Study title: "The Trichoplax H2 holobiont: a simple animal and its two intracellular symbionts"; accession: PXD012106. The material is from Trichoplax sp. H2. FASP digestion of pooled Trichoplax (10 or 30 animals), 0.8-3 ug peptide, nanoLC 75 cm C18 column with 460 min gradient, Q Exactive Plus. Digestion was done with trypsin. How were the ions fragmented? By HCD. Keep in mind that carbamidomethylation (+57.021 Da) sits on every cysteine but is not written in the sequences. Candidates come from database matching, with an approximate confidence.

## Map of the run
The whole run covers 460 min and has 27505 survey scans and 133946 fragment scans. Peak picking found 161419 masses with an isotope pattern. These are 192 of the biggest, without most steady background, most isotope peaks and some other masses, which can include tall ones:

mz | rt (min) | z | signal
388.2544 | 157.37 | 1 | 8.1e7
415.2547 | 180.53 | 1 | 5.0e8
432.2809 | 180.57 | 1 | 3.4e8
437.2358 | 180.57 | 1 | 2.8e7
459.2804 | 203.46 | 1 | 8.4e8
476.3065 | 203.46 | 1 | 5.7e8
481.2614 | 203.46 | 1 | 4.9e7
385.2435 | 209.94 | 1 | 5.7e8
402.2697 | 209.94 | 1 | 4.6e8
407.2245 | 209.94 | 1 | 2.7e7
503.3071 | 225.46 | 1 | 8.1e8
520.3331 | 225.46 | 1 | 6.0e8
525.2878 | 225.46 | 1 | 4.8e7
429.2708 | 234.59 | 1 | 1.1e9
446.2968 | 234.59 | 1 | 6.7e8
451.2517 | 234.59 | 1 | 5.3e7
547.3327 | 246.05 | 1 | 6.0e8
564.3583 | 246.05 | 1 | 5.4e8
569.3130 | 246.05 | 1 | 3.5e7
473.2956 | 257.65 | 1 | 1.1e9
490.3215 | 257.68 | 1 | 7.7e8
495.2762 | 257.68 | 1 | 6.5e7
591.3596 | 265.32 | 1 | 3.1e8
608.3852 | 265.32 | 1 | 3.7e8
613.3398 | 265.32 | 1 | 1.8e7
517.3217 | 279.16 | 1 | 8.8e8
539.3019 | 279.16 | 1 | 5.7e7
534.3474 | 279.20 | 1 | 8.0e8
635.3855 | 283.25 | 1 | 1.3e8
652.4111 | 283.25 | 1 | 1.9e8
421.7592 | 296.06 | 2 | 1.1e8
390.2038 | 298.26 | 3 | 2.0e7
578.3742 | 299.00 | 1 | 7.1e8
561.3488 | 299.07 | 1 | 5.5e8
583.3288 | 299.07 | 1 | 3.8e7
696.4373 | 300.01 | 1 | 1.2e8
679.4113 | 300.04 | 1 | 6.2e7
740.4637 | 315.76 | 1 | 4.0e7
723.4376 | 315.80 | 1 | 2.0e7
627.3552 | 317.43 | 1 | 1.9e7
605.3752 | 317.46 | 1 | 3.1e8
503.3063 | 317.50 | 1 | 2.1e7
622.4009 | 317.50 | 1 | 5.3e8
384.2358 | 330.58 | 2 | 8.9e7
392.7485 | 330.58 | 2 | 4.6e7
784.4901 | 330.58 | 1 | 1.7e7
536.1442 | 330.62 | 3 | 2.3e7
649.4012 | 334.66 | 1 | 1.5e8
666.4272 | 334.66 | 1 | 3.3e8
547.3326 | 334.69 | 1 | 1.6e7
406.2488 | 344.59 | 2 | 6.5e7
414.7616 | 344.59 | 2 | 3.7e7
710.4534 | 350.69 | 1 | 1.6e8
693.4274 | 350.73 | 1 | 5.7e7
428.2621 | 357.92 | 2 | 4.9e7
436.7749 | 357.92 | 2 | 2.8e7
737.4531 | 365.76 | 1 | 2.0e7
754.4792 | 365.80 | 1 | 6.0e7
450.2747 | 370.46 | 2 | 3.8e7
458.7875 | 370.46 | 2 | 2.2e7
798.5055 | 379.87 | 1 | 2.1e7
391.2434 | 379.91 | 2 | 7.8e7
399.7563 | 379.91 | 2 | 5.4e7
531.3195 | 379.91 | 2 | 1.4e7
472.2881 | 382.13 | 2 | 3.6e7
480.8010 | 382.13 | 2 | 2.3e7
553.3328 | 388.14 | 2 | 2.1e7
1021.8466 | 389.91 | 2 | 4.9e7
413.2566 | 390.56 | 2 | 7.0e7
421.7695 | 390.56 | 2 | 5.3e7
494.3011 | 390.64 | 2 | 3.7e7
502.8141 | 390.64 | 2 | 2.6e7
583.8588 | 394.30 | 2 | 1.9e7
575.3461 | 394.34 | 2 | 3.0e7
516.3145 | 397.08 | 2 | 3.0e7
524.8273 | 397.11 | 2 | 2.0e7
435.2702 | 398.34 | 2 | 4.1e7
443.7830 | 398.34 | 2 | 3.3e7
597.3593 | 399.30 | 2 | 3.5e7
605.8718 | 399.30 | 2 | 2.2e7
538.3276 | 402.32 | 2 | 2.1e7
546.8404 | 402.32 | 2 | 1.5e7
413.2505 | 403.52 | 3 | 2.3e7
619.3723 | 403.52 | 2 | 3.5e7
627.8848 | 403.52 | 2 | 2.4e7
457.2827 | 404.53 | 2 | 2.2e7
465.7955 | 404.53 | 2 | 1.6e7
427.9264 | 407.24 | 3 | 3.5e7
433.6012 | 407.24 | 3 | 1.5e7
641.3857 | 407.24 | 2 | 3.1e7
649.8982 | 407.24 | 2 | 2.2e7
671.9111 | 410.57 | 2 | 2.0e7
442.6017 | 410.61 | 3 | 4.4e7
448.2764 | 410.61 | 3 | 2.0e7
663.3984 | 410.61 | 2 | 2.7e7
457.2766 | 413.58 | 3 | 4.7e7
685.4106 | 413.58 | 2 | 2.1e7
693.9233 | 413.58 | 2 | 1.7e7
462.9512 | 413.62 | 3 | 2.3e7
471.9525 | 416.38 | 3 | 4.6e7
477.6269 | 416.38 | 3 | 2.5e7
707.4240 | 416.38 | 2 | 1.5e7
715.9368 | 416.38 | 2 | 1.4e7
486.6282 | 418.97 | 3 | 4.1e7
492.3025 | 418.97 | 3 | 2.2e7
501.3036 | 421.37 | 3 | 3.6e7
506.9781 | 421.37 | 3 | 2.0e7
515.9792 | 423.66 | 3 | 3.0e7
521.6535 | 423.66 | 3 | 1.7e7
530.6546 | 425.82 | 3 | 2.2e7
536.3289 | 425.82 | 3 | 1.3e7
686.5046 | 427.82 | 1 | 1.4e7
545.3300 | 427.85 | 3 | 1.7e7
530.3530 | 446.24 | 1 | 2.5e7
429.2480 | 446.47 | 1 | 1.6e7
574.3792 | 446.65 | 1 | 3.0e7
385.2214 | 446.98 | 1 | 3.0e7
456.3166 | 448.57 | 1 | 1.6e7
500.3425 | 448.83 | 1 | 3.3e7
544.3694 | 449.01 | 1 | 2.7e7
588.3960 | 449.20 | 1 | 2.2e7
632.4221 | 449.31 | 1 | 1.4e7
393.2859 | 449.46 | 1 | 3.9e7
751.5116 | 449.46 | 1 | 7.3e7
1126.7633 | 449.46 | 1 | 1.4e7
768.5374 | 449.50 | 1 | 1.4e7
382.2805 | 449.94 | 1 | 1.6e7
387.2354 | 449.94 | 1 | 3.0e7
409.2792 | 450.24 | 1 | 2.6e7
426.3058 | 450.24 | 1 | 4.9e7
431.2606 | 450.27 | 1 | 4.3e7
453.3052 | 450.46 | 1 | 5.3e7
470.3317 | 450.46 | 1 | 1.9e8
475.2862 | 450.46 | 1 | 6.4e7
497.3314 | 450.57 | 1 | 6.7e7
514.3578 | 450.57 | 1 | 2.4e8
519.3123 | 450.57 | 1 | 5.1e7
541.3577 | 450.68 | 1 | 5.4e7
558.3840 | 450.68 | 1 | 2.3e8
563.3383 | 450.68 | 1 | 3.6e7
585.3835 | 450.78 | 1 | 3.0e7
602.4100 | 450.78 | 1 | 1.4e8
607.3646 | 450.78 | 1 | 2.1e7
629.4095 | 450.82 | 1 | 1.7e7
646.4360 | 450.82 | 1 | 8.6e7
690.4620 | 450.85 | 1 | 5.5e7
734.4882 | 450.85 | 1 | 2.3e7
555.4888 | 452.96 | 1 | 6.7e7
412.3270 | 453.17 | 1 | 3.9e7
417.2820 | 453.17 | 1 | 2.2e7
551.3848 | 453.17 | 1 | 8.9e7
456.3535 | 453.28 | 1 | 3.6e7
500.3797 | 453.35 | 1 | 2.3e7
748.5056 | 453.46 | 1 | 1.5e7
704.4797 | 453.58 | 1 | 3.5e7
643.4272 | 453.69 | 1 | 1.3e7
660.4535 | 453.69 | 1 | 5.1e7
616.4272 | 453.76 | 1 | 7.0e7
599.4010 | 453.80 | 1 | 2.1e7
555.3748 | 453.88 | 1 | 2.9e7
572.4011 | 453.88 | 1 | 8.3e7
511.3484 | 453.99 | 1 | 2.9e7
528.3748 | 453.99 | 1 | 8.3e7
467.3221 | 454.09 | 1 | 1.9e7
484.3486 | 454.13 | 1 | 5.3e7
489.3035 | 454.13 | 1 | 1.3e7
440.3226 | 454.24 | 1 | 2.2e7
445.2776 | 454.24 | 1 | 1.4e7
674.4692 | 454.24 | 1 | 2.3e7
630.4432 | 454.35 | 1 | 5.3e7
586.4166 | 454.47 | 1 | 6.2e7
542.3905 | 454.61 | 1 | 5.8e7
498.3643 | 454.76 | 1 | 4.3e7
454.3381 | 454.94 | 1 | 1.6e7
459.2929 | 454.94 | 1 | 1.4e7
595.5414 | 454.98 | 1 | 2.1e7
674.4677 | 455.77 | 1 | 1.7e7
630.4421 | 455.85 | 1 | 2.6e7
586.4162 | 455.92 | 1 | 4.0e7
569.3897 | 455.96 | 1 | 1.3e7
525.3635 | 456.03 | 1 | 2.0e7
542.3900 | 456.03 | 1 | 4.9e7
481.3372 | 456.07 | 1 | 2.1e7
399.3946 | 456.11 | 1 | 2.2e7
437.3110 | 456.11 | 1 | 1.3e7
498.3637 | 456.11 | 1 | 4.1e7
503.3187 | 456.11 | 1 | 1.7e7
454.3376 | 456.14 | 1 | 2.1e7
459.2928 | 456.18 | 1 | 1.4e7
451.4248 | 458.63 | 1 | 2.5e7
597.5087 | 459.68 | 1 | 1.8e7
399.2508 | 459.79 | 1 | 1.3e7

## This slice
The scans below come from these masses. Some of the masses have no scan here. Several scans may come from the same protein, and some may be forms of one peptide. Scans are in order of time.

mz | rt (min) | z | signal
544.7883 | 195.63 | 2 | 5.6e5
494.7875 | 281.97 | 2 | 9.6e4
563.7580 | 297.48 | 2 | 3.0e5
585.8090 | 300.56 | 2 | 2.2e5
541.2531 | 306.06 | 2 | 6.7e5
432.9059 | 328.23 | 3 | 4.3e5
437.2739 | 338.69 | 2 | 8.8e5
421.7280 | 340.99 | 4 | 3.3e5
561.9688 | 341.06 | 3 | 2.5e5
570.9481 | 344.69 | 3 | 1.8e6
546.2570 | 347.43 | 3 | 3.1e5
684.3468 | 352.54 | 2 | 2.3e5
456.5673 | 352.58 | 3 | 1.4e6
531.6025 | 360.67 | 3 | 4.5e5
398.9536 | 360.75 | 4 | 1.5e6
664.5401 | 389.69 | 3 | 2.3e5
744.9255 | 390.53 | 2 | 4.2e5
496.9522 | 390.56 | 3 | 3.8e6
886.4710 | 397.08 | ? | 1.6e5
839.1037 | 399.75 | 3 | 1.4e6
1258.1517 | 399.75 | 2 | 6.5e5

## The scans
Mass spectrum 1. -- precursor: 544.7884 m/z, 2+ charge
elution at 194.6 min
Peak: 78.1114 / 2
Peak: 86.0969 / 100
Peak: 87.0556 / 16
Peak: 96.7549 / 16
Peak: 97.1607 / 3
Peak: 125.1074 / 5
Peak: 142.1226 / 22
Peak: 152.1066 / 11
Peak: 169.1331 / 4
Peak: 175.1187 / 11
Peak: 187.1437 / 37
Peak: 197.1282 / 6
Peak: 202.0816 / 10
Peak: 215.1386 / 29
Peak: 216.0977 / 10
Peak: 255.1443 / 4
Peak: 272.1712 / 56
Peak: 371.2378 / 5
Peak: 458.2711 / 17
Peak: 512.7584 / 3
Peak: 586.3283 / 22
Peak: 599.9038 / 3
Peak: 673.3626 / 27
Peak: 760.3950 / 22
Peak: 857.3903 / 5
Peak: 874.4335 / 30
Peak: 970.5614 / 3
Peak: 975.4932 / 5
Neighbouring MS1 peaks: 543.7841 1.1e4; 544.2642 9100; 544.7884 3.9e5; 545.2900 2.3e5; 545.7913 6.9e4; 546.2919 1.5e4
Candidate: LTNSSQSVPR
Assignment confidence: near certain, 99%
Annotation: 86.0969 [imm(L/I)], 87.0556 [imm(N)], 175.1187 [y1], 187.1437 [a2], 197.1282 [b2-H2O], 202.0816 [NS internal], 215.1386 [b2], 216.0977 [TN internal], 255.1443 [y2-NH3], 272.1712 [y2], 371.2378 [y3], 458.2711 [y4], 586.3283 [y5], 673.3626 [y6], 760.3950 [y7], 874.4335 [y8], 975.4932 [y9]

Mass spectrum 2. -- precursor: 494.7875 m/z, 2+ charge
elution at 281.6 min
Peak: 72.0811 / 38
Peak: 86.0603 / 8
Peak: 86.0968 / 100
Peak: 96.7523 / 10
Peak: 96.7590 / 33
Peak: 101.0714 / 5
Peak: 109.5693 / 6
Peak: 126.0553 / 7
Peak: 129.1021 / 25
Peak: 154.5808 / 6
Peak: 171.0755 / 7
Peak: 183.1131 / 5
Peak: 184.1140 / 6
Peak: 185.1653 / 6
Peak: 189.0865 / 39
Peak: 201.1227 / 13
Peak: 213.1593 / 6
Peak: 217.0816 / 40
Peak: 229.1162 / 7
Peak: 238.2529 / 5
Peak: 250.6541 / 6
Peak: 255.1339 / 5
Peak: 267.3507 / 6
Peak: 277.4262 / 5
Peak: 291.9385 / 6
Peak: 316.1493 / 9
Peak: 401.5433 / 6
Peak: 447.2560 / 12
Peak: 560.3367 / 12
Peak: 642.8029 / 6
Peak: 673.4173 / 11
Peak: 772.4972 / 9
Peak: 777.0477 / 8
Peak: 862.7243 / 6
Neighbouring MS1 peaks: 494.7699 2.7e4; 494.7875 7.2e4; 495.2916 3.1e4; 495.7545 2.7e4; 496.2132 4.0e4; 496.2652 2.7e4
Candidate: SEVLLTQAK
Assignment confidence: near certain, 99%
Annotation: 72.0811 [imm(V)], 86.0968 [imm(L/I)], 101.0714 [imm(Q)], 129.1021 [y1-H2O], 185.1653 [VL-CO internal], 189.0865 [a2], 201.1227 [y2-NH3], 213.1593 [VL internal], 217.0816 [b2], 229.1162 [EV internal], 316.1493 [b3], 447.2560 [y4], 560.3367 [y5], 673.4173 [y6], 772.4972 [y7]

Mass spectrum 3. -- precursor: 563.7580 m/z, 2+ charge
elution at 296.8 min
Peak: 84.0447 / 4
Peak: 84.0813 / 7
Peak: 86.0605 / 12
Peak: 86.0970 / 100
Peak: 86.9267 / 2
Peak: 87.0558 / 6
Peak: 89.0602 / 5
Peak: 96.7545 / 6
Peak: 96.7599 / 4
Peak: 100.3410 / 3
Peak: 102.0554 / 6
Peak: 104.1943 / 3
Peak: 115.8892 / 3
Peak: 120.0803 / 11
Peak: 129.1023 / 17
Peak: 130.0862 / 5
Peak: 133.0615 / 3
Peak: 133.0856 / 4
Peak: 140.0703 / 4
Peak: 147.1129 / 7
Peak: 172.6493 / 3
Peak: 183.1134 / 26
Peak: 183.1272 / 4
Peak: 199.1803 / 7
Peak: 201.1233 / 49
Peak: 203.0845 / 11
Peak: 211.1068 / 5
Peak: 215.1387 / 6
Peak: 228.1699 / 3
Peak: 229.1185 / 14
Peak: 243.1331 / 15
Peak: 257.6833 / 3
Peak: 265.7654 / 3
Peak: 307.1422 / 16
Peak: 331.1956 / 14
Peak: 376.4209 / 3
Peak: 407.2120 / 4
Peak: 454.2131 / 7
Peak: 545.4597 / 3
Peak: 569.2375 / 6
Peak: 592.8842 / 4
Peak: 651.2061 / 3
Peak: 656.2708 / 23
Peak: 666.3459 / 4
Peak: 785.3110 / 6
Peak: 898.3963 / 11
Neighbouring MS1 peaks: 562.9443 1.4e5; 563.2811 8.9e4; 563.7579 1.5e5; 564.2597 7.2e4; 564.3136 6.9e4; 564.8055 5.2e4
Candidate: EVLESDFCK
Assignment confidence: near certain, 99%
Annotation: 84.0447 [imm(E-H2O)], 84.0813 [imm(K-NH3)], 86.0970 [imm(L/I)], 102.0554 [a1], 120.0803 [imm(F)], 129.1023 [y1-H2O], 130.0862 [y1-NH3], 147.1129 [y1], 201.1233 [a2], 211.1068 [b2-H2O], 215.1387 [LE-CO internal], 229.1185 [b2], 243.1331 [LE internal], 307.1422 [y2], 454.2131 [y3], 569.2375 [y4], 656.2708 [y5], 785.3110 [y6], 898.3963 [y7]

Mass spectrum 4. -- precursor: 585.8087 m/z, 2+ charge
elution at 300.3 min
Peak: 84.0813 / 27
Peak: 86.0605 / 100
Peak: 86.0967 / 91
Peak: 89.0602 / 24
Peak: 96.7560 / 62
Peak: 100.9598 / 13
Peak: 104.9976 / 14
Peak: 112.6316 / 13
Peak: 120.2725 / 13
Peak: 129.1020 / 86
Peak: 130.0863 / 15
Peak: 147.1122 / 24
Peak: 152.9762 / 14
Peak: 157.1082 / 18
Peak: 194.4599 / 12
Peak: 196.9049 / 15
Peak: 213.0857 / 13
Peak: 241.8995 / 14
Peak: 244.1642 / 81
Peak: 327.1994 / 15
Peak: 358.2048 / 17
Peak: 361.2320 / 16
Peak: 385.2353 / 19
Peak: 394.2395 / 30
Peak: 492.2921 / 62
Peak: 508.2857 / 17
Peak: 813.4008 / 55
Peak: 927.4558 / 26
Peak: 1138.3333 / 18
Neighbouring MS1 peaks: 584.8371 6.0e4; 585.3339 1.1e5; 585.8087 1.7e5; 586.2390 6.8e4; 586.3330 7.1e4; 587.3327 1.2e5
Candidate: RPTEITDNPK
Assignment confidence: very likely, 90%
Annotation: 84.0813 [imm(K-NH3)], 86.0967 [imm(L/I)], 129.1020 [y1-H2O], 130.0863 [y1-NH3], 147.1122 [y1], 244.1642 [y2], 358.2048 [y3], 813.4008 [b7], 927.4558 [b8]

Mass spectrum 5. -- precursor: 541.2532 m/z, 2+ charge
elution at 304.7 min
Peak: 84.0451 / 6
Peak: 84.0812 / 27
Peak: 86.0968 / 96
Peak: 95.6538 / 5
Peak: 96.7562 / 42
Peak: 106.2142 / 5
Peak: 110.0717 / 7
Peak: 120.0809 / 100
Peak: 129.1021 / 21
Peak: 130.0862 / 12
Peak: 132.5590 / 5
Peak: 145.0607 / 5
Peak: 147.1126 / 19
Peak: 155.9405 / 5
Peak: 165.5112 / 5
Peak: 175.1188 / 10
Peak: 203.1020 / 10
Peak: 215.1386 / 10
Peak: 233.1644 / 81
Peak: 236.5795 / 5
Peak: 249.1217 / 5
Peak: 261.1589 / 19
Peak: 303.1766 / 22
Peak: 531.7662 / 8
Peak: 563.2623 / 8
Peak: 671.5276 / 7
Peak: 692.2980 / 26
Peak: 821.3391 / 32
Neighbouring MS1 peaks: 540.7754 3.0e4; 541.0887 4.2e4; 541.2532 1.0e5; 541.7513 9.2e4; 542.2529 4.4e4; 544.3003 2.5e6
Candidate: FLEEMEQR
Assignment confidence: near certain, 99%
Annotation: 84.0451 [imm(E-H2O)], 86.0968 [imm(L/I)], 120.0809 [imm(F)], 175.1188 [y1], 233.1644 [a2], 261.1589 [b2], 303.1766 [y2], 563.2623 [y4], 692.2980 [y5], 821.3391 [y6]

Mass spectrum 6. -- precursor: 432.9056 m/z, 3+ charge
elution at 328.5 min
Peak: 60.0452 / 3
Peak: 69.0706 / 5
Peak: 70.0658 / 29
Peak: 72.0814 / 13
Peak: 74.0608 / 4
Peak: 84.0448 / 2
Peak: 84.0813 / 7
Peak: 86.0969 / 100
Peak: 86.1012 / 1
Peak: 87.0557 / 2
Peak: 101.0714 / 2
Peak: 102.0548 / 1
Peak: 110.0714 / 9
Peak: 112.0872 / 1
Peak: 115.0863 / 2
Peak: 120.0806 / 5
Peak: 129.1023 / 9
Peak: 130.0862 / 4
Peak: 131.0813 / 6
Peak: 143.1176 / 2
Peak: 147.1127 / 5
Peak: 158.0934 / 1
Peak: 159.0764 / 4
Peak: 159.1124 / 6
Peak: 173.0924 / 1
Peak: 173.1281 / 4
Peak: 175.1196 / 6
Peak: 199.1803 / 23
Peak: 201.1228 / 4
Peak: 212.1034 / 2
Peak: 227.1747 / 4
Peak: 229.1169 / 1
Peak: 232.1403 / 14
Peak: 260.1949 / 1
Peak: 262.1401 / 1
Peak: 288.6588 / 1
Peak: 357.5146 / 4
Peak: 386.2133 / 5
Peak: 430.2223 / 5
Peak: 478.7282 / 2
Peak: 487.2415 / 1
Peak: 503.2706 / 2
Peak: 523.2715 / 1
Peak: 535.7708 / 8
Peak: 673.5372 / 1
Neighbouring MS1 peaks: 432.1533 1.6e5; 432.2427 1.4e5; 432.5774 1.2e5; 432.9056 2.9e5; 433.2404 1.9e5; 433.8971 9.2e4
Candidate: IIPNGIADRDGR
Assignment confidence: near certain, 99%
Annotation: 70.0658 [imm(P)], 86.0969 [imm(L/I)], 87.0557 [imm(N)], 112.0872 [imm(R-NH3)], 158.0934 [y1-NH3], 175.1196 [y1], 199.1803 [a2], 212.1034 [PN internal], 227.1747 [b2], 232.1403 [y2], 357.5146 [y10 3+], 430.2223 [y8 2+], 478.7282 [y9-NH3 2+], 487.2415 [y9 2+], 503.2706 [y4], 535.7708 [y10 2+]

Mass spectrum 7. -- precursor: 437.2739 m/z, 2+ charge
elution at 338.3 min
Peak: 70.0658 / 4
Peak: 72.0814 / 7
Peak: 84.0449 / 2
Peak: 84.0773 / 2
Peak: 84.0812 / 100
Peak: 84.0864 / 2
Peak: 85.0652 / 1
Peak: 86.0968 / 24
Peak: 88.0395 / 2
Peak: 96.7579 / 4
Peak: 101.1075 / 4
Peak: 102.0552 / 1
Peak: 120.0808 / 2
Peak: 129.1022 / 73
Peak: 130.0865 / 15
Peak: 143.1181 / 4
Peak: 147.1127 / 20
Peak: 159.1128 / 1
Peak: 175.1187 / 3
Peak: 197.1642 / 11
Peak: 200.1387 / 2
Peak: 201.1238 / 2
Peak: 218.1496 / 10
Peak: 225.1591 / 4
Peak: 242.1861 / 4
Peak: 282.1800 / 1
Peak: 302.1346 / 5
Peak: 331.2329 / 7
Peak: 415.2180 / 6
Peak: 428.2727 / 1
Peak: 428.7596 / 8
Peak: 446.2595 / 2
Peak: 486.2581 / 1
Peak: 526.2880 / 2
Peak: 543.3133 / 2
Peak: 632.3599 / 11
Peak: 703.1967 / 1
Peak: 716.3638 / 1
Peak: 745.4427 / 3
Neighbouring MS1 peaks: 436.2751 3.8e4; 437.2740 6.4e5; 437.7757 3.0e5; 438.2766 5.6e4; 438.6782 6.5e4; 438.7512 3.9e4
Candidate: KLSVDIAK
Assignment confidence: very likely, 95%
Annotation: 72.0814 [imm(V)], 84.0812 [imm(K-NH3)], 86.0968 [imm(L/I)], 88.0395 [imm(D)], 101.1075 [a1], 129.1022 [y1-H2O], 130.0865 [y1-NH3], 147.1127 [y1], 200.1387 [y2-H2O], 201.1238 [y2-NH3], 218.1496 [y2], 225.1591 [b2-NH3], 242.1861 [b2], 302.1346 [SVD internal], 331.2329 [y3], 415.2180 [LSVD internal], 428.7596 [p-NH3 2+], 446.2595 [y4], 526.2880 [b5-NH3], 543.3133 [b5], 632.3599 [y6], 745.4427 [y7]

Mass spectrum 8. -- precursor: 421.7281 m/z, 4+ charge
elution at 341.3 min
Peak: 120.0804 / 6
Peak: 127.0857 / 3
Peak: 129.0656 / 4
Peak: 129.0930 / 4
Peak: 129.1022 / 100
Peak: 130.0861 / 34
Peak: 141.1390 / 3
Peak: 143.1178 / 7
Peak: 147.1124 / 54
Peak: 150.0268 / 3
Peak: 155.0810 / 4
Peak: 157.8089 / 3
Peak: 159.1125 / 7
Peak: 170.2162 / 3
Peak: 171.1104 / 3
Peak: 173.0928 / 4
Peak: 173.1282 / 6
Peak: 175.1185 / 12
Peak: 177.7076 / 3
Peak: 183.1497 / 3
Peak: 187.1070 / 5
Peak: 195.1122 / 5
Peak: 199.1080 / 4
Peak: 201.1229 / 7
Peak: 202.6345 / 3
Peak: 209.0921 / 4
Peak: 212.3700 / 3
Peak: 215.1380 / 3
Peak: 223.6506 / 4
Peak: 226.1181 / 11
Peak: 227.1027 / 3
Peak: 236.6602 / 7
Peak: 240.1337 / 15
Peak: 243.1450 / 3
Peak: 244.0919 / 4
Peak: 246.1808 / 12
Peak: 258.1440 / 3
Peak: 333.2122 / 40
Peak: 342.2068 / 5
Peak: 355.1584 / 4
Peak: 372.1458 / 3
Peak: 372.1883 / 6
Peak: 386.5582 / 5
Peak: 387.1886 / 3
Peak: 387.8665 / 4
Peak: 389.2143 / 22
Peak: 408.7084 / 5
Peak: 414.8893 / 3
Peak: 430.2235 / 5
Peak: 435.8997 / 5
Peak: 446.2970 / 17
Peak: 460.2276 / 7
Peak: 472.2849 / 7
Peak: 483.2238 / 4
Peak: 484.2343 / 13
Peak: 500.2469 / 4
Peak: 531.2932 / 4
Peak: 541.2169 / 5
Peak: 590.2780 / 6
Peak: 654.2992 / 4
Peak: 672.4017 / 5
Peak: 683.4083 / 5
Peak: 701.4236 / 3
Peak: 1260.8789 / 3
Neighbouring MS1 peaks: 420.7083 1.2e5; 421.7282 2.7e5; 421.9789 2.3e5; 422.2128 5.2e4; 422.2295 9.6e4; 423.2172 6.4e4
Candidate: KNEQPEKEPGTLSVK
Assignment confidence: near certain, 99%
Annotation: 129.1022 [y1-H2O], 130.0861 [y1-NH3], 147.1124 [y1], 215.1380 [y4-NH3 2+], 223.6506 [y4 2+], 226.1181 [b2-NH3], 243.1450 [b2], 246.1808 [y2], 333.2122 [y3], 342.2068 [y7-H2O 2+], 355.1584 [b3-NH3], 372.1883 [b3], 387.1886 [EKE internal], 446.2970 [y4], 483.2238 [b4-NH3], 500.2469 [b4], 683.4083 [y7-H2O], 701.4236 [y7]

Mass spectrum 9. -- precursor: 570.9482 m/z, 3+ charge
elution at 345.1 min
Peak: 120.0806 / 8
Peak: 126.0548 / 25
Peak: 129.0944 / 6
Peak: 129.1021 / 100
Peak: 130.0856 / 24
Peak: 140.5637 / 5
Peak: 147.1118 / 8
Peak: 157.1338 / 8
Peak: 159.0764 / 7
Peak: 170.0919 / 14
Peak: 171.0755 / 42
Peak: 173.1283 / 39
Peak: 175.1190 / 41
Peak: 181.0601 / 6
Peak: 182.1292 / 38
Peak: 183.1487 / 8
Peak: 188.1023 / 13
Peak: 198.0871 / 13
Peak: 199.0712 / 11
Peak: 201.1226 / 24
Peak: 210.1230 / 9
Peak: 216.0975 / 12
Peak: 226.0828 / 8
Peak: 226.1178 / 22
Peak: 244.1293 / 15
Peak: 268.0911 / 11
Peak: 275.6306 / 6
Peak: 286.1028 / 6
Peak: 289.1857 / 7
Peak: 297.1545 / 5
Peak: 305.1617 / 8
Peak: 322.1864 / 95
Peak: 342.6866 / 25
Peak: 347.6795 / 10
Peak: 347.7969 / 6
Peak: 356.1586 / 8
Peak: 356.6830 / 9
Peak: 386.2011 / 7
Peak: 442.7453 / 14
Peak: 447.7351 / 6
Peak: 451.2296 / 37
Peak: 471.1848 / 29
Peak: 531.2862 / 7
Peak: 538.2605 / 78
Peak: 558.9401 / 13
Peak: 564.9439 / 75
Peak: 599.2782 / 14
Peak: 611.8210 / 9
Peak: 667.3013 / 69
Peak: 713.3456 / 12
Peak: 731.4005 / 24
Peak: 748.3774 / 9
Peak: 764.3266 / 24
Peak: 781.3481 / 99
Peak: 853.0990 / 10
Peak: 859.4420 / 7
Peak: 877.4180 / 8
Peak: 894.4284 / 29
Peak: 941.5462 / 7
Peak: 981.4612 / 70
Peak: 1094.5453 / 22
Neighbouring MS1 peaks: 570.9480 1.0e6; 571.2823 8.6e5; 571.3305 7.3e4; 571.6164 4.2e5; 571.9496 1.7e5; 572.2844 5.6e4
Candidate: QSSADKISLNESEFR
Assignment confidence: near certain, 99%
Annotation: 120.0806 [imm(F)], 159.0764 [SA internal], 173.1283 [IS-CO internal], 175.1190 [y1], 188.1023 [a2], 198.0871 [b2-H2O], 199.0712 [b2-NH3], 201.1226 [IS internal], 216.0975 [b2], 226.1178 [y3 2+], 244.1293 [DK internal], 286.1028 [b3-NH3], 305.1617 [y2-NH3], 322.1864 [y2], 356.1586 [b4-H2O], 356.6830 [b7-H2O 2+], 451.2296 [y3], 471.1848 [b5-H2O], 538.2605 [y4], 564.9439 [p-H2O 3+], 599.2782 [b6-H2O], 611.8210 [y10 2+], 667.3013 [y5], 713.3456 [b7-NH3], 748.3774 [y13 2+], 764.3266 [y6-NH3], 781.3481 [y6], 894.4284 [y7], 981.4612 [y8], 1094.5453 [y9]

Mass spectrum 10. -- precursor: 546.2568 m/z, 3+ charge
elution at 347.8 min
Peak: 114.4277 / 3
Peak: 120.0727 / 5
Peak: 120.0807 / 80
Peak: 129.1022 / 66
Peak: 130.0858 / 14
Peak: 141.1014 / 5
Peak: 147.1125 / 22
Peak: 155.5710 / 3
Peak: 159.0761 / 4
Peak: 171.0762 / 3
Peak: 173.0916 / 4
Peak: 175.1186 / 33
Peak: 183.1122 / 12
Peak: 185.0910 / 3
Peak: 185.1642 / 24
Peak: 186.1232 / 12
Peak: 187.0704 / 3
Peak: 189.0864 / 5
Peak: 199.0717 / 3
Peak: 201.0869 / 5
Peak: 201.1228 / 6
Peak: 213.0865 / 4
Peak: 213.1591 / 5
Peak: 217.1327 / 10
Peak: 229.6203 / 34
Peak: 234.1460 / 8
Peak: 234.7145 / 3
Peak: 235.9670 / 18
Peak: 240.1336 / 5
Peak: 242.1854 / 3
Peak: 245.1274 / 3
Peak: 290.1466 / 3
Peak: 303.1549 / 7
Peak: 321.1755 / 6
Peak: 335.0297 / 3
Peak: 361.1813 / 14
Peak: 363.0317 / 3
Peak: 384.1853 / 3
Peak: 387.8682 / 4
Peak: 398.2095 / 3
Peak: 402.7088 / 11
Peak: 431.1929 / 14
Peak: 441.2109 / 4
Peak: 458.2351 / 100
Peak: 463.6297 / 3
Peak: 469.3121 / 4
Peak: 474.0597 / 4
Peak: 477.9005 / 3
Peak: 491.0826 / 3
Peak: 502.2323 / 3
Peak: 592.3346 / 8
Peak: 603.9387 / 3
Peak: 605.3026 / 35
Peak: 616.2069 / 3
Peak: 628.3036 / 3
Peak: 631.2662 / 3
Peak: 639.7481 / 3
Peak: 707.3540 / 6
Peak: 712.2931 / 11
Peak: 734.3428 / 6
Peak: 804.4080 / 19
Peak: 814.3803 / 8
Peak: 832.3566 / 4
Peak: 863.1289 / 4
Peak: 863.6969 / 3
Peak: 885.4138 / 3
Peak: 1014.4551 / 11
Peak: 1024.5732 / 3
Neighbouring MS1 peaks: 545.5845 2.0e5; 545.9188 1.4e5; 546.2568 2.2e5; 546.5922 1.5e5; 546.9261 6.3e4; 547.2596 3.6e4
Candidate: ESGKPFADAEFPADR
Assignment confidence: very likely, 90%
Annotation: 120.0807 [imm(F)], 159.0761 [AD-CO internal], 173.0916 [AE-CO internal], 175.1186 [y1], 186.1232 [GK internal], 187.0704 [AD internal], 189.0864 [a2], 199.0717 [b2-H2O], 201.0869 [AE internal], 217.1327 [PF-CO internal], 229.6203 [y4 2+], 245.1274 [PF internal], 290.1466 [y2], 303.1549 [y5 2+], 361.1813 [y3], 384.1853 [b4-H2O], 431.1929 [PFAD internal], 441.2109 [y4-NH3], 458.2351 [y4], 502.2323 [PFADA internal], 605.3026 [y5], 628.3036 [b6-H2O], 631.2662 [PFADAE internal], 734.3428 [y6], 814.3803 [b8-H2O], 885.4138 [b9-H2O], 1014.4551 [b10-H2O]

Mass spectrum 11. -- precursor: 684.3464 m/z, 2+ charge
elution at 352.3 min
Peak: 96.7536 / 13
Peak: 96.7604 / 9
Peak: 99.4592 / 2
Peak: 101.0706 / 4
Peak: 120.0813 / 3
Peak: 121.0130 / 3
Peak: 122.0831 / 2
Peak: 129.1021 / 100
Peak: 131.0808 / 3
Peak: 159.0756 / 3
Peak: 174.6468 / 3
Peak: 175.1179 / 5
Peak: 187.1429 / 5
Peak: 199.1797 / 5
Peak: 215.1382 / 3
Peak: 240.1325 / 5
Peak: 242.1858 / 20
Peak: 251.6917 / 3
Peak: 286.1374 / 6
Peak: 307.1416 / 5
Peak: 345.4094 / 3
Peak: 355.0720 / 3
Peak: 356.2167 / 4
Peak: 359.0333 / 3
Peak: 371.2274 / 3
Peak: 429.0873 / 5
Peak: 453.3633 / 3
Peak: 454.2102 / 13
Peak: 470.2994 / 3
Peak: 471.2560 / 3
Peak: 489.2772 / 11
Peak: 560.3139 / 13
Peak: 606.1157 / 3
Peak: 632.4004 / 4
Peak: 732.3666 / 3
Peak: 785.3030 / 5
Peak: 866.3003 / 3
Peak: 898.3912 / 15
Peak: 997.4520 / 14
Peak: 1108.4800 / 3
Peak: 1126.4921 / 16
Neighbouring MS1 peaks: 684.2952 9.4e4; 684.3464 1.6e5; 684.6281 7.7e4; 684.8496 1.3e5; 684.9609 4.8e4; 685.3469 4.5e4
Against scan 3, the neutral mass is about 241.18 Da heavier. Recurring here: scan 3's y2, y3, y6 and y7. Moved by the same mass: that scan's b2 to 470.2994 (b4 here).
Candidate: LKEVLESDFCK
Assignment confidence: near certain, 99%
Annotation: 120.0813 [imm(F)], 129.1021 [y1-H2O], 242.1858 [b2], 307.1416 [y2], 371.2274 [b3], 454.2102 [y3], 470.2994 [b4], 785.3030 [y6], 898.3912 [y7], 997.4520 [y8], 1108.4800 [y9-H2O], 1126.4921 [y9]

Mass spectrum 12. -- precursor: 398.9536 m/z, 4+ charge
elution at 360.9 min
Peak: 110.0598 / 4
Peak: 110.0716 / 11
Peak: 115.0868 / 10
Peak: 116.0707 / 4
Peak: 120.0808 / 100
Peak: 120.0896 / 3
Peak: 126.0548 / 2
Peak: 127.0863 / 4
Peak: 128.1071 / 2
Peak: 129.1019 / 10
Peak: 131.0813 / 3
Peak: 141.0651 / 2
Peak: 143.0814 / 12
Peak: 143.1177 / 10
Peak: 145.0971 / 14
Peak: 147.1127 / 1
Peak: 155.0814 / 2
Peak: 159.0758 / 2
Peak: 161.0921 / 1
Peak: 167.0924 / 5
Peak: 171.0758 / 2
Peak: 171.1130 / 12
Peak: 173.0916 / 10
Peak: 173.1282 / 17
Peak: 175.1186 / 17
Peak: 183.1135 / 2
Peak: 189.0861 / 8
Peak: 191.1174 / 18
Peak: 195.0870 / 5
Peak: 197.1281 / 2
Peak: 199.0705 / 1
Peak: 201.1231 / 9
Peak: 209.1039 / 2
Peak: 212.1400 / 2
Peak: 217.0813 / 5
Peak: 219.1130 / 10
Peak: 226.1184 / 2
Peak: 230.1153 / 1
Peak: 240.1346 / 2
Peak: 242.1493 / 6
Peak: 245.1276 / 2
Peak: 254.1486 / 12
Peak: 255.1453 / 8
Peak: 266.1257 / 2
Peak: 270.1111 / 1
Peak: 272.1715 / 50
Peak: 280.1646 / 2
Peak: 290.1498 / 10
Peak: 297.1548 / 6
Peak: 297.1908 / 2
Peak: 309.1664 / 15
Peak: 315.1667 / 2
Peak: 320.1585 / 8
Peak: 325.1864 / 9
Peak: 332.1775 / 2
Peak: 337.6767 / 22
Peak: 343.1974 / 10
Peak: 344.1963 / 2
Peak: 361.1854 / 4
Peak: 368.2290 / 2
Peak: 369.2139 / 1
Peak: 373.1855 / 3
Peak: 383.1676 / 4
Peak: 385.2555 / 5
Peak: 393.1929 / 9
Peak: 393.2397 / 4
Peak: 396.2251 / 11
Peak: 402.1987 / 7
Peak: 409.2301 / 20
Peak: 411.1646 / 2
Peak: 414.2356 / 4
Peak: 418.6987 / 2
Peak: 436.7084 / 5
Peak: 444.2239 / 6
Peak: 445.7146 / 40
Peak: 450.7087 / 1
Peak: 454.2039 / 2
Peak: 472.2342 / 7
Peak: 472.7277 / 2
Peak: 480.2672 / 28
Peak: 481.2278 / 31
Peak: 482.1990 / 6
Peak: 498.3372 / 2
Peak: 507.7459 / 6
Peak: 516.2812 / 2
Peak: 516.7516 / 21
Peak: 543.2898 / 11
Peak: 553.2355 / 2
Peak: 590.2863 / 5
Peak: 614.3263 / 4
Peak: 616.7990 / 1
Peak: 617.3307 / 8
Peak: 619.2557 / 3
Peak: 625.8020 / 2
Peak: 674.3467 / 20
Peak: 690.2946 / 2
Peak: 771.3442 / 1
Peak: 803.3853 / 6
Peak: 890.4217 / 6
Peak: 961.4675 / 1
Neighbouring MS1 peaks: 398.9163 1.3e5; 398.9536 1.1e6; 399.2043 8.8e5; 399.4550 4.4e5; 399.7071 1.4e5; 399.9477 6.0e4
Candidate: ATVAAFAASEGHAHPR
Assignment confidence: near certain, 99%
Annotation: 110.0716 [imm(H)], 115.0868 [AA-CO internal], 120.0808 [imm(F)], 131.0813 [AS-CO internal], 141.0651 [AS-H2O internal], 143.0814 [AA internal], 143.1177 [VA-CO internal], 145.0971 [a2], 155.0814 [b2-H2O], 159.0758 [AS internal], 167.0924 [GH-CO internal], 171.1130 [VA internal], 173.0916 [b2], 173.1282 [TV-CO internal], 175.1186 [y1], 183.1135 [TV-H2O internal], 189.0861 [SE-CO internal], 191.1174 [AF-CO internal], 195.0870 [GH internal], 199.0705 [SE-H2O internal], 201.1231 [TV internal], 209.1039 [HA internal], 217.0813 [SE internal], 219.1130 [AF internal], 230.1153 [AAS internal], 242.1493 [VAA internal], 254.1486 [b3-H2O], 255.1453 [y2-NH3], 266.1257 [GHA internal], 272.1715 [y2], 290.1498 [AAF internal], 309.1664 [y5 2+], 325.1864 [b4-H2O], 337.6767 [y6 2+], 343.1974 [b4], 361.1854 [AAFA internal], 393.1929 [y7-H2O 2+], 396.2251 [b5-H2O], 402.1987 [y7 2+], 409.2301 [y3], 411.1646 [SEGH internal], 414.2356 [b5], 436.7084 [y8-H2O 2+], 445.7146 [y8 2+], 480.2672 [y4], 481.2278 [y9 2+], 507.7459 [y10-H2O 2+], 516.7516 [y10 2+], 543.2898 [b6-H2O], 590.2863 [y11 2+], 614.3263 [b7-H2O], 616.7990 [y12-H2O 2+], 617.3307 [y5], 625.8020 [y12 2+], 674.3467 [y6], 803.3853 [y7], 890.4217 [y8], 961.4675 [y9]

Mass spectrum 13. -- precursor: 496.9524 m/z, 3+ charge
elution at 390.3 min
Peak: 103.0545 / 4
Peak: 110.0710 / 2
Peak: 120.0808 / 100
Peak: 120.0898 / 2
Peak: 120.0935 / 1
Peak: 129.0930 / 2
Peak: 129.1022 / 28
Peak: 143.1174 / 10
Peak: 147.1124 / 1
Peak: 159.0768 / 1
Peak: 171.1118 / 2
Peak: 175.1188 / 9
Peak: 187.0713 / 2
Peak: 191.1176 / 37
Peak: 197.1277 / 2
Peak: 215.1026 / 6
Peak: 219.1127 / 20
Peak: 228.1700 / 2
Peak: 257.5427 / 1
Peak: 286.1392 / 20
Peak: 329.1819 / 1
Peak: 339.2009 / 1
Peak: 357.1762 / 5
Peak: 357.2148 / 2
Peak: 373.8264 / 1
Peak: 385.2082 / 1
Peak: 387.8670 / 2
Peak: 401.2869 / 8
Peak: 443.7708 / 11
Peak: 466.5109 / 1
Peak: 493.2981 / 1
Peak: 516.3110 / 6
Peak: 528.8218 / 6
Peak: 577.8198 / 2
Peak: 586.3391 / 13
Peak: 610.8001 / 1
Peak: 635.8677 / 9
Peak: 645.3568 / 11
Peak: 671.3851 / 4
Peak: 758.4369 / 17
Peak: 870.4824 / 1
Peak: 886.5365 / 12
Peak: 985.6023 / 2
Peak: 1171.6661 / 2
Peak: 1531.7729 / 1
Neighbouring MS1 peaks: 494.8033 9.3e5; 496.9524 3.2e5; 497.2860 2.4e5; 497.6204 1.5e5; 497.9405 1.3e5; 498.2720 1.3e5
Candidate: FAVDAVKLEDIIR
Assignment confidence: near certain, 99%
Annotation: 120.0808 [imm(F)], 143.1174 [AV-CO internal], 159.0768 [DA-CO internal], 171.1118 [AV internal], 175.1188 [y1], 187.0713 [DA internal], 191.1176 [a2], 215.1026 [VD internal], 219.1127 [b2], 228.1700 [VK internal], 286.1392 [AVD internal], 357.1762 [AVDA internal], 385.2082 [VDAV internal], 401.2869 [y3], 443.7708 [y7 2+], 493.2981 [y8 2+], 516.3110 [y4], 528.8218 [y9 2+], 577.8198 [y10-NH3 2+], 586.3391 [y10 2+], 635.8677 [y11 2+], 645.3568 [y5], 671.3851 [y12 2+], 758.4369 [y6], 886.5365 [y7], 985.6023 [y8], 1171.6661 [y10]

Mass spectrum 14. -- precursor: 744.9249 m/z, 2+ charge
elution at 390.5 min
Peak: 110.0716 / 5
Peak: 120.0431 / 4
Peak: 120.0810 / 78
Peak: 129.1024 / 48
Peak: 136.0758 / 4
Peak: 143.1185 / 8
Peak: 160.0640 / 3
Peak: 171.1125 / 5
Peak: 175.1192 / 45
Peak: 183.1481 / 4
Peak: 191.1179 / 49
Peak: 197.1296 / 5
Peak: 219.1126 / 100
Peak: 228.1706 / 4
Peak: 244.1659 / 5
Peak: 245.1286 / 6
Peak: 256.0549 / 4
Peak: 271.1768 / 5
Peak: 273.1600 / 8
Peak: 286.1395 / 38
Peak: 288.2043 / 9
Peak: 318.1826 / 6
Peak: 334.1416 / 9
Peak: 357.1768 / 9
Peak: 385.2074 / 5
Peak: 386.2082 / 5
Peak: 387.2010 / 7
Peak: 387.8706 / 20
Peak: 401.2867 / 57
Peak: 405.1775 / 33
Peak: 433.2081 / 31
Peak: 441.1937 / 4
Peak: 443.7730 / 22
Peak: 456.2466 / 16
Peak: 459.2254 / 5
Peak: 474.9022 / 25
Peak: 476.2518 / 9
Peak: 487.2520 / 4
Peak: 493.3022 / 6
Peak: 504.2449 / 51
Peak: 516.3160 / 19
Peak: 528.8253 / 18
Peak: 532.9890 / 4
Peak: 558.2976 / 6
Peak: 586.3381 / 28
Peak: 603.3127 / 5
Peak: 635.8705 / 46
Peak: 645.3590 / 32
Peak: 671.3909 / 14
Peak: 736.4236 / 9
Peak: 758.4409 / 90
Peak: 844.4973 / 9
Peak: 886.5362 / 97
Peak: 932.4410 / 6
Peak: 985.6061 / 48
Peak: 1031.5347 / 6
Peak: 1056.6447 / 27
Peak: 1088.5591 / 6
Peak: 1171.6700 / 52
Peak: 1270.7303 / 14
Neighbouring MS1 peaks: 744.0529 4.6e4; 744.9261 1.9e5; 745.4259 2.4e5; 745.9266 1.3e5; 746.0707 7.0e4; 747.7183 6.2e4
Same neutral mass as scan 13, in a different charge state and at about the same time. The peaks in common include scan 13's y7 2+, y8, y8 2+, y9 2+, y10, y10 2+, y11 2+ and y12 2+.
Candidate: FAVDAVKLEDIIR
Assignment confidence: near certain, 99%
Annotation: 120.0810 [imm(F)], 143.1185 [AV-CO internal], 171.1125 [AV internal], 175.1192 [y1], 191.1179 [a2], 219.1126 [b2], 228.1706 [VK internal], 271.1768 [y2-NH3], 286.1395 [AVD internal], 288.2043 [y2], 318.1826 [b3], 357.1768 [AVDA internal], 385.2074 [VDAV internal], 401.2867 [y3], 433.2081 [b4], 443.7730 [y7 2+], 476.2518 [a5], 493.3022 [y8 2+], 504.2449 [b5], 516.3160 [y4], 528.8253 [y9 2+], 586.3381 [y10 2+], 603.3127 [b6], 635.8705 [y11 2+], 645.3590 [y5], 671.3909 [y12 2+], 758.4409 [y6], 844.4973 [b8], 886.5362 [y7], 985.6061 [y8], 1056.6447 [y9], 1088.5591 [b10], 1171.6700 [y10], 1270.7303 [y11]

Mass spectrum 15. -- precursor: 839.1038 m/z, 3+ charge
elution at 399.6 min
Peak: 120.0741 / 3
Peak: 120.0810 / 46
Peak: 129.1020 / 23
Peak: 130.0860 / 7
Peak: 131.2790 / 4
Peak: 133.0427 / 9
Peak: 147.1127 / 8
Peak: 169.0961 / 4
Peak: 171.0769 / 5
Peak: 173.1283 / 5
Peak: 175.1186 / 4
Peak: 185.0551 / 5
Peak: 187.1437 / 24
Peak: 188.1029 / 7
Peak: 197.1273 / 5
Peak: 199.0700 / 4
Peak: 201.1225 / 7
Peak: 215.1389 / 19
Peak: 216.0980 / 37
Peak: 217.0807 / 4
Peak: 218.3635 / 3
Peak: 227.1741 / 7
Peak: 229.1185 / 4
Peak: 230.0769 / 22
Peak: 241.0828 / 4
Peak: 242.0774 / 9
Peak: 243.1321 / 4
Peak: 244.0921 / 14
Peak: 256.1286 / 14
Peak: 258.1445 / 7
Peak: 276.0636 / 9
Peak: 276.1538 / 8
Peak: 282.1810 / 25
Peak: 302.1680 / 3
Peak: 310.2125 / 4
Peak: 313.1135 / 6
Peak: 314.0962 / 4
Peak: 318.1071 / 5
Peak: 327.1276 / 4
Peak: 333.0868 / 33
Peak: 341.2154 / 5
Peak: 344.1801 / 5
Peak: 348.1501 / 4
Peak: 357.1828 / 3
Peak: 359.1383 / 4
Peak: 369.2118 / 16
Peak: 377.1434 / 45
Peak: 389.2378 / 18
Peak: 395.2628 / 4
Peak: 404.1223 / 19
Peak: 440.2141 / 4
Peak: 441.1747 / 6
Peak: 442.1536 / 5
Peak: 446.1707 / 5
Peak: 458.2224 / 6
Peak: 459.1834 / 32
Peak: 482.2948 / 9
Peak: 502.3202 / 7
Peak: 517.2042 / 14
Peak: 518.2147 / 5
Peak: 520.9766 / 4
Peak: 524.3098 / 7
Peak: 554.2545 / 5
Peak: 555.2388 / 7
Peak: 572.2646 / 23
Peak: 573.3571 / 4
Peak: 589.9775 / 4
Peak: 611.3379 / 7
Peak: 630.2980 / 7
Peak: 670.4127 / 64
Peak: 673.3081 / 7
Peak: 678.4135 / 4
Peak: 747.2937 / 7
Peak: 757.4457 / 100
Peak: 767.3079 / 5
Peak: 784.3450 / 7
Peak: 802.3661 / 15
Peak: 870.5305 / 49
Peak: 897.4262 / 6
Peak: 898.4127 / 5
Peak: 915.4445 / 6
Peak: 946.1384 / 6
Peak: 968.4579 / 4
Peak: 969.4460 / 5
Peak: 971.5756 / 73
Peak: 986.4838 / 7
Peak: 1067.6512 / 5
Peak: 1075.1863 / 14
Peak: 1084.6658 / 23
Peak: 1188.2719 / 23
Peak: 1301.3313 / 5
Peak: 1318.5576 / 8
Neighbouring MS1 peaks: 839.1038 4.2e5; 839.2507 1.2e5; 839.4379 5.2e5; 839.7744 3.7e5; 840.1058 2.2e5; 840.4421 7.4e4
Candidate: NTDQITELAGCDLLTISPALLEK
Assignment confidence: near certain, 99%
Annotation: 129.1020 [y1-H2O], 130.0860 [y1-NH3], 133.0427 [imm(C(cam))], 147.1127 [y1], 169.0961 [PA internal], 173.1283 [IS-CO internal], 187.1437 [IT-CO internal], 188.1029 [a2], 197.1273 [IT-H2O internal], 199.0700 [b2-NH3], 201.1225 [IS internal], 215.1389 [IT internal], 216.0980 [b2], 217.0807 [TD internal], 227.1741 [LL internal], 229.1185 [DL internal], 243.1321 [EL internal], 244.0921 [DQ internal], 256.1286 [SPA internal], 258.1445 [y2-H2O], 276.0636 [CD internal], 276.1538 [y2], 282.1810 [PAL internal], 313.1135 [b3-H2O], 314.0962 [b3-NH3], 333.0868 [GCD internal], 344.1801 [ITE internal], 369.2118 [ISPA internal], 389.2378 [y3], 395.2628 [PALL internal], 404.1223 [AGCD internal], 441.1747 [b4-H2O], 442.1536 [b4-NH3], 446.1707 [GCDL internal], 458.2224 [TDQI internal], 459.1834 [b4], 502.3202 [y4], 524.3098 [PALLE internal], 554.2545 [b5-H2O], 555.2388 [b5-NH3], 572.2646 [b5], 573.3571 [y5], 670.4127 [y6], 673.3081 [b6], 757.4457 [y7], 784.3450 [b7-H2O], 802.3661 [b7], 870.5305 [y8], 897.4262 [b8-H2O], 898.4127 [b8-NH3], 915.4445 [b8], 968.4579 [b9-H2O], 969.4460 [b9-NH3], 971.5756 [y9], 986.4838 [b9], 1067.6512 [y10-NH3], 1084.6658 [y10], 1318.5576 [b12]

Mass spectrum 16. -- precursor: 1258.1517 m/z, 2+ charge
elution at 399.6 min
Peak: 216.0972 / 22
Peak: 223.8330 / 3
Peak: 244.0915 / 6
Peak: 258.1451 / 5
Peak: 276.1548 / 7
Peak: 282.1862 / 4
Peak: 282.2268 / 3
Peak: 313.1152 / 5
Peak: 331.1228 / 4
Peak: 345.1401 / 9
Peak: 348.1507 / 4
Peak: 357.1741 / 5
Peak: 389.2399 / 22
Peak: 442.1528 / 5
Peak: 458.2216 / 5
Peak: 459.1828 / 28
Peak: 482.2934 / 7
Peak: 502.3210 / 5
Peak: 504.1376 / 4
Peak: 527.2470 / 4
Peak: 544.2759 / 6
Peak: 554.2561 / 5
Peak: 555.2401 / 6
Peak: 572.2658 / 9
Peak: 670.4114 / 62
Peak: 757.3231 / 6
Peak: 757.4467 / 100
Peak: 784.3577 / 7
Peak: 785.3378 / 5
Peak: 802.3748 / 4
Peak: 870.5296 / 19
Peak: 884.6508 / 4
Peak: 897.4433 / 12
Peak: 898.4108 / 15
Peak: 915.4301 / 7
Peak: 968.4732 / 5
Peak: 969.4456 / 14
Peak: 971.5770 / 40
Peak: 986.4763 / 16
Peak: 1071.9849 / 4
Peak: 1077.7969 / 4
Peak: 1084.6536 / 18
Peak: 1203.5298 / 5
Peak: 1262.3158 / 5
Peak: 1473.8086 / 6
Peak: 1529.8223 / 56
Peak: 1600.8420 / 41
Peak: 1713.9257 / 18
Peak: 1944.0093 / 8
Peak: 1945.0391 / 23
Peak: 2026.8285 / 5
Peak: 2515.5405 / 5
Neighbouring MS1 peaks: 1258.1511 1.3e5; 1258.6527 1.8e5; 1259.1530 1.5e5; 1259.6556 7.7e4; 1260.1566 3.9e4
The same neutral mass as scan 15, at another charge and at about the same time. Recurring here: scan 15's y2, y3, y4, y6, y7, y8, y9 and y10.
Candidate: NTDQITELAGCDLLTISPALLEK
Assignment confidence: near certain, 99%
Annotation: 216.0972 [b2], 244.0915 [DQ internal], 258.1451 [y2-H2O], 276.1548 [y2], 313.1152 [b3-H2O], 331.1228 [b3], 345.1401 [TDQ internal], 357.1741 [DQI internal], 389.2399 [y3], 442.1528 [b4-NH3], 458.2216 [TDQI internal], 459.1828 [b4], 502.3210 [y4], 554.2561 [b5-H2O], 555.2401 [b5-NH3], 572.2658 [b5], 670.4114 [y6], 757.4467 [y7], 784.3577 [b7-H2O], 785.3378 [b7-NH3], 870.5296 [y8], 897.4433 [b8-H2O], 898.4108 [b8-NH3], 915.4301 [b8], 968.4732 [b9-H2O], 969.4456 [b9-NH3], 971.5770 [y9], 986.4763 [b9], 1084.6536 [y10], 1203.5298 [b11], 1529.8223 [y14], 1600.8420 [y15], 1713.9257 [y16], 1944.0093 [y18]

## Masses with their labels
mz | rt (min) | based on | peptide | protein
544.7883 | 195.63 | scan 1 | LTNSSQSVPR | Transaldolase (B3SBL6)
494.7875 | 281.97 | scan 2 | SEVLLTQAK | VHS domain-containing protein (B3RMR6)
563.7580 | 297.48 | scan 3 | EVLESDFCK | Protein lin-7 homolog B (B3SBI5)
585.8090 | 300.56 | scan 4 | RPTEITDNPK | Calpain catalytic domain-containing protein (B3RIE5)
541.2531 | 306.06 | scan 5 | FLEEMEQR | Protein lin-7 homolog B (B3SBI5)
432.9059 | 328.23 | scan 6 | IIPNGIADRDGR | Protein lin-7 homolog B (B3SBI5)
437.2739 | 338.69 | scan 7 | KLSVDIAK | Transaldolase (B3SBL6)
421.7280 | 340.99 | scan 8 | KNEQPEKEPGTLSVK | Calpain catalytic domain-containing protein (B3RIE5)
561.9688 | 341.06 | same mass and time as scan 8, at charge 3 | KNEQPEKEPGTLSVK | Calpain catalytic domain-containing protein (B3RIE5)
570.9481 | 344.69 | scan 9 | QSSADKISLNESEFR | Transaldolase (B3SBL6)
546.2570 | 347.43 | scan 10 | ESGKPFADAEFPADR | Calpain catalytic domain-containing protein (B3RIE5)
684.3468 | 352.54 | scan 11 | LKEVLESDFCK | Protein lin-7 homolog B (B3SBI5)
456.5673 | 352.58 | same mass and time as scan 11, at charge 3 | LKEVLESDFCK | Protein lin-7 homolog B (B3SBI5)
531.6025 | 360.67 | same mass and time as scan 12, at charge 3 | ATVAAFAASEGHAHPR | Protein lin-7 homolog B (B3SBI5)
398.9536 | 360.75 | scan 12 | ATVAAFAASEGHAHPR | Protein lin-7 homolog B (B3SBI5)
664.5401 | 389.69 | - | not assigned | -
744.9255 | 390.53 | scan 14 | FAVDAVKLEDIIR | Transaldolase (B3SBL6)
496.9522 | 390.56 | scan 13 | FAVDAVKLEDIIR | Transaldolase (B3SBL6)
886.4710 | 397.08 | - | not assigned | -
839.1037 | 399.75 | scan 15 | NTDQITELAGCDLLTISPALLEK | Transaldolase (B3SBL6)
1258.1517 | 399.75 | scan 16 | NTDQITELAGCDLLTISPALLEK | Transaldolase (B3SBL6)

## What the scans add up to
- Scans 1, 7, 9, 13, 14, 15 and 16: 5 peptides of Transaldolase (TRIADDRAFT_38460, B3SBL6, Trichoplax adhaerens). These scans cover residues 230-285 and 305-317 of its 321 residues.
- Scans 3, 5, 6, 11 and 12: 5 peptides of Protein lin-7 homolog B (TRIADDRAFT_61629, B3SBI5, Trichoplax adhaerens). These scans cover residues 30-40, 70-85, 115-126 and 170-177 of its 186 residues.
- Scans 4, 8 and 10: 3 peptides of Calpain catalytic domain-containing protein (TRIADDRAFT_36865, B3RIE5, Trichoplax adhaerens). These scans cover residues 23-37, 56-65 and 623-637 of its 647 residues.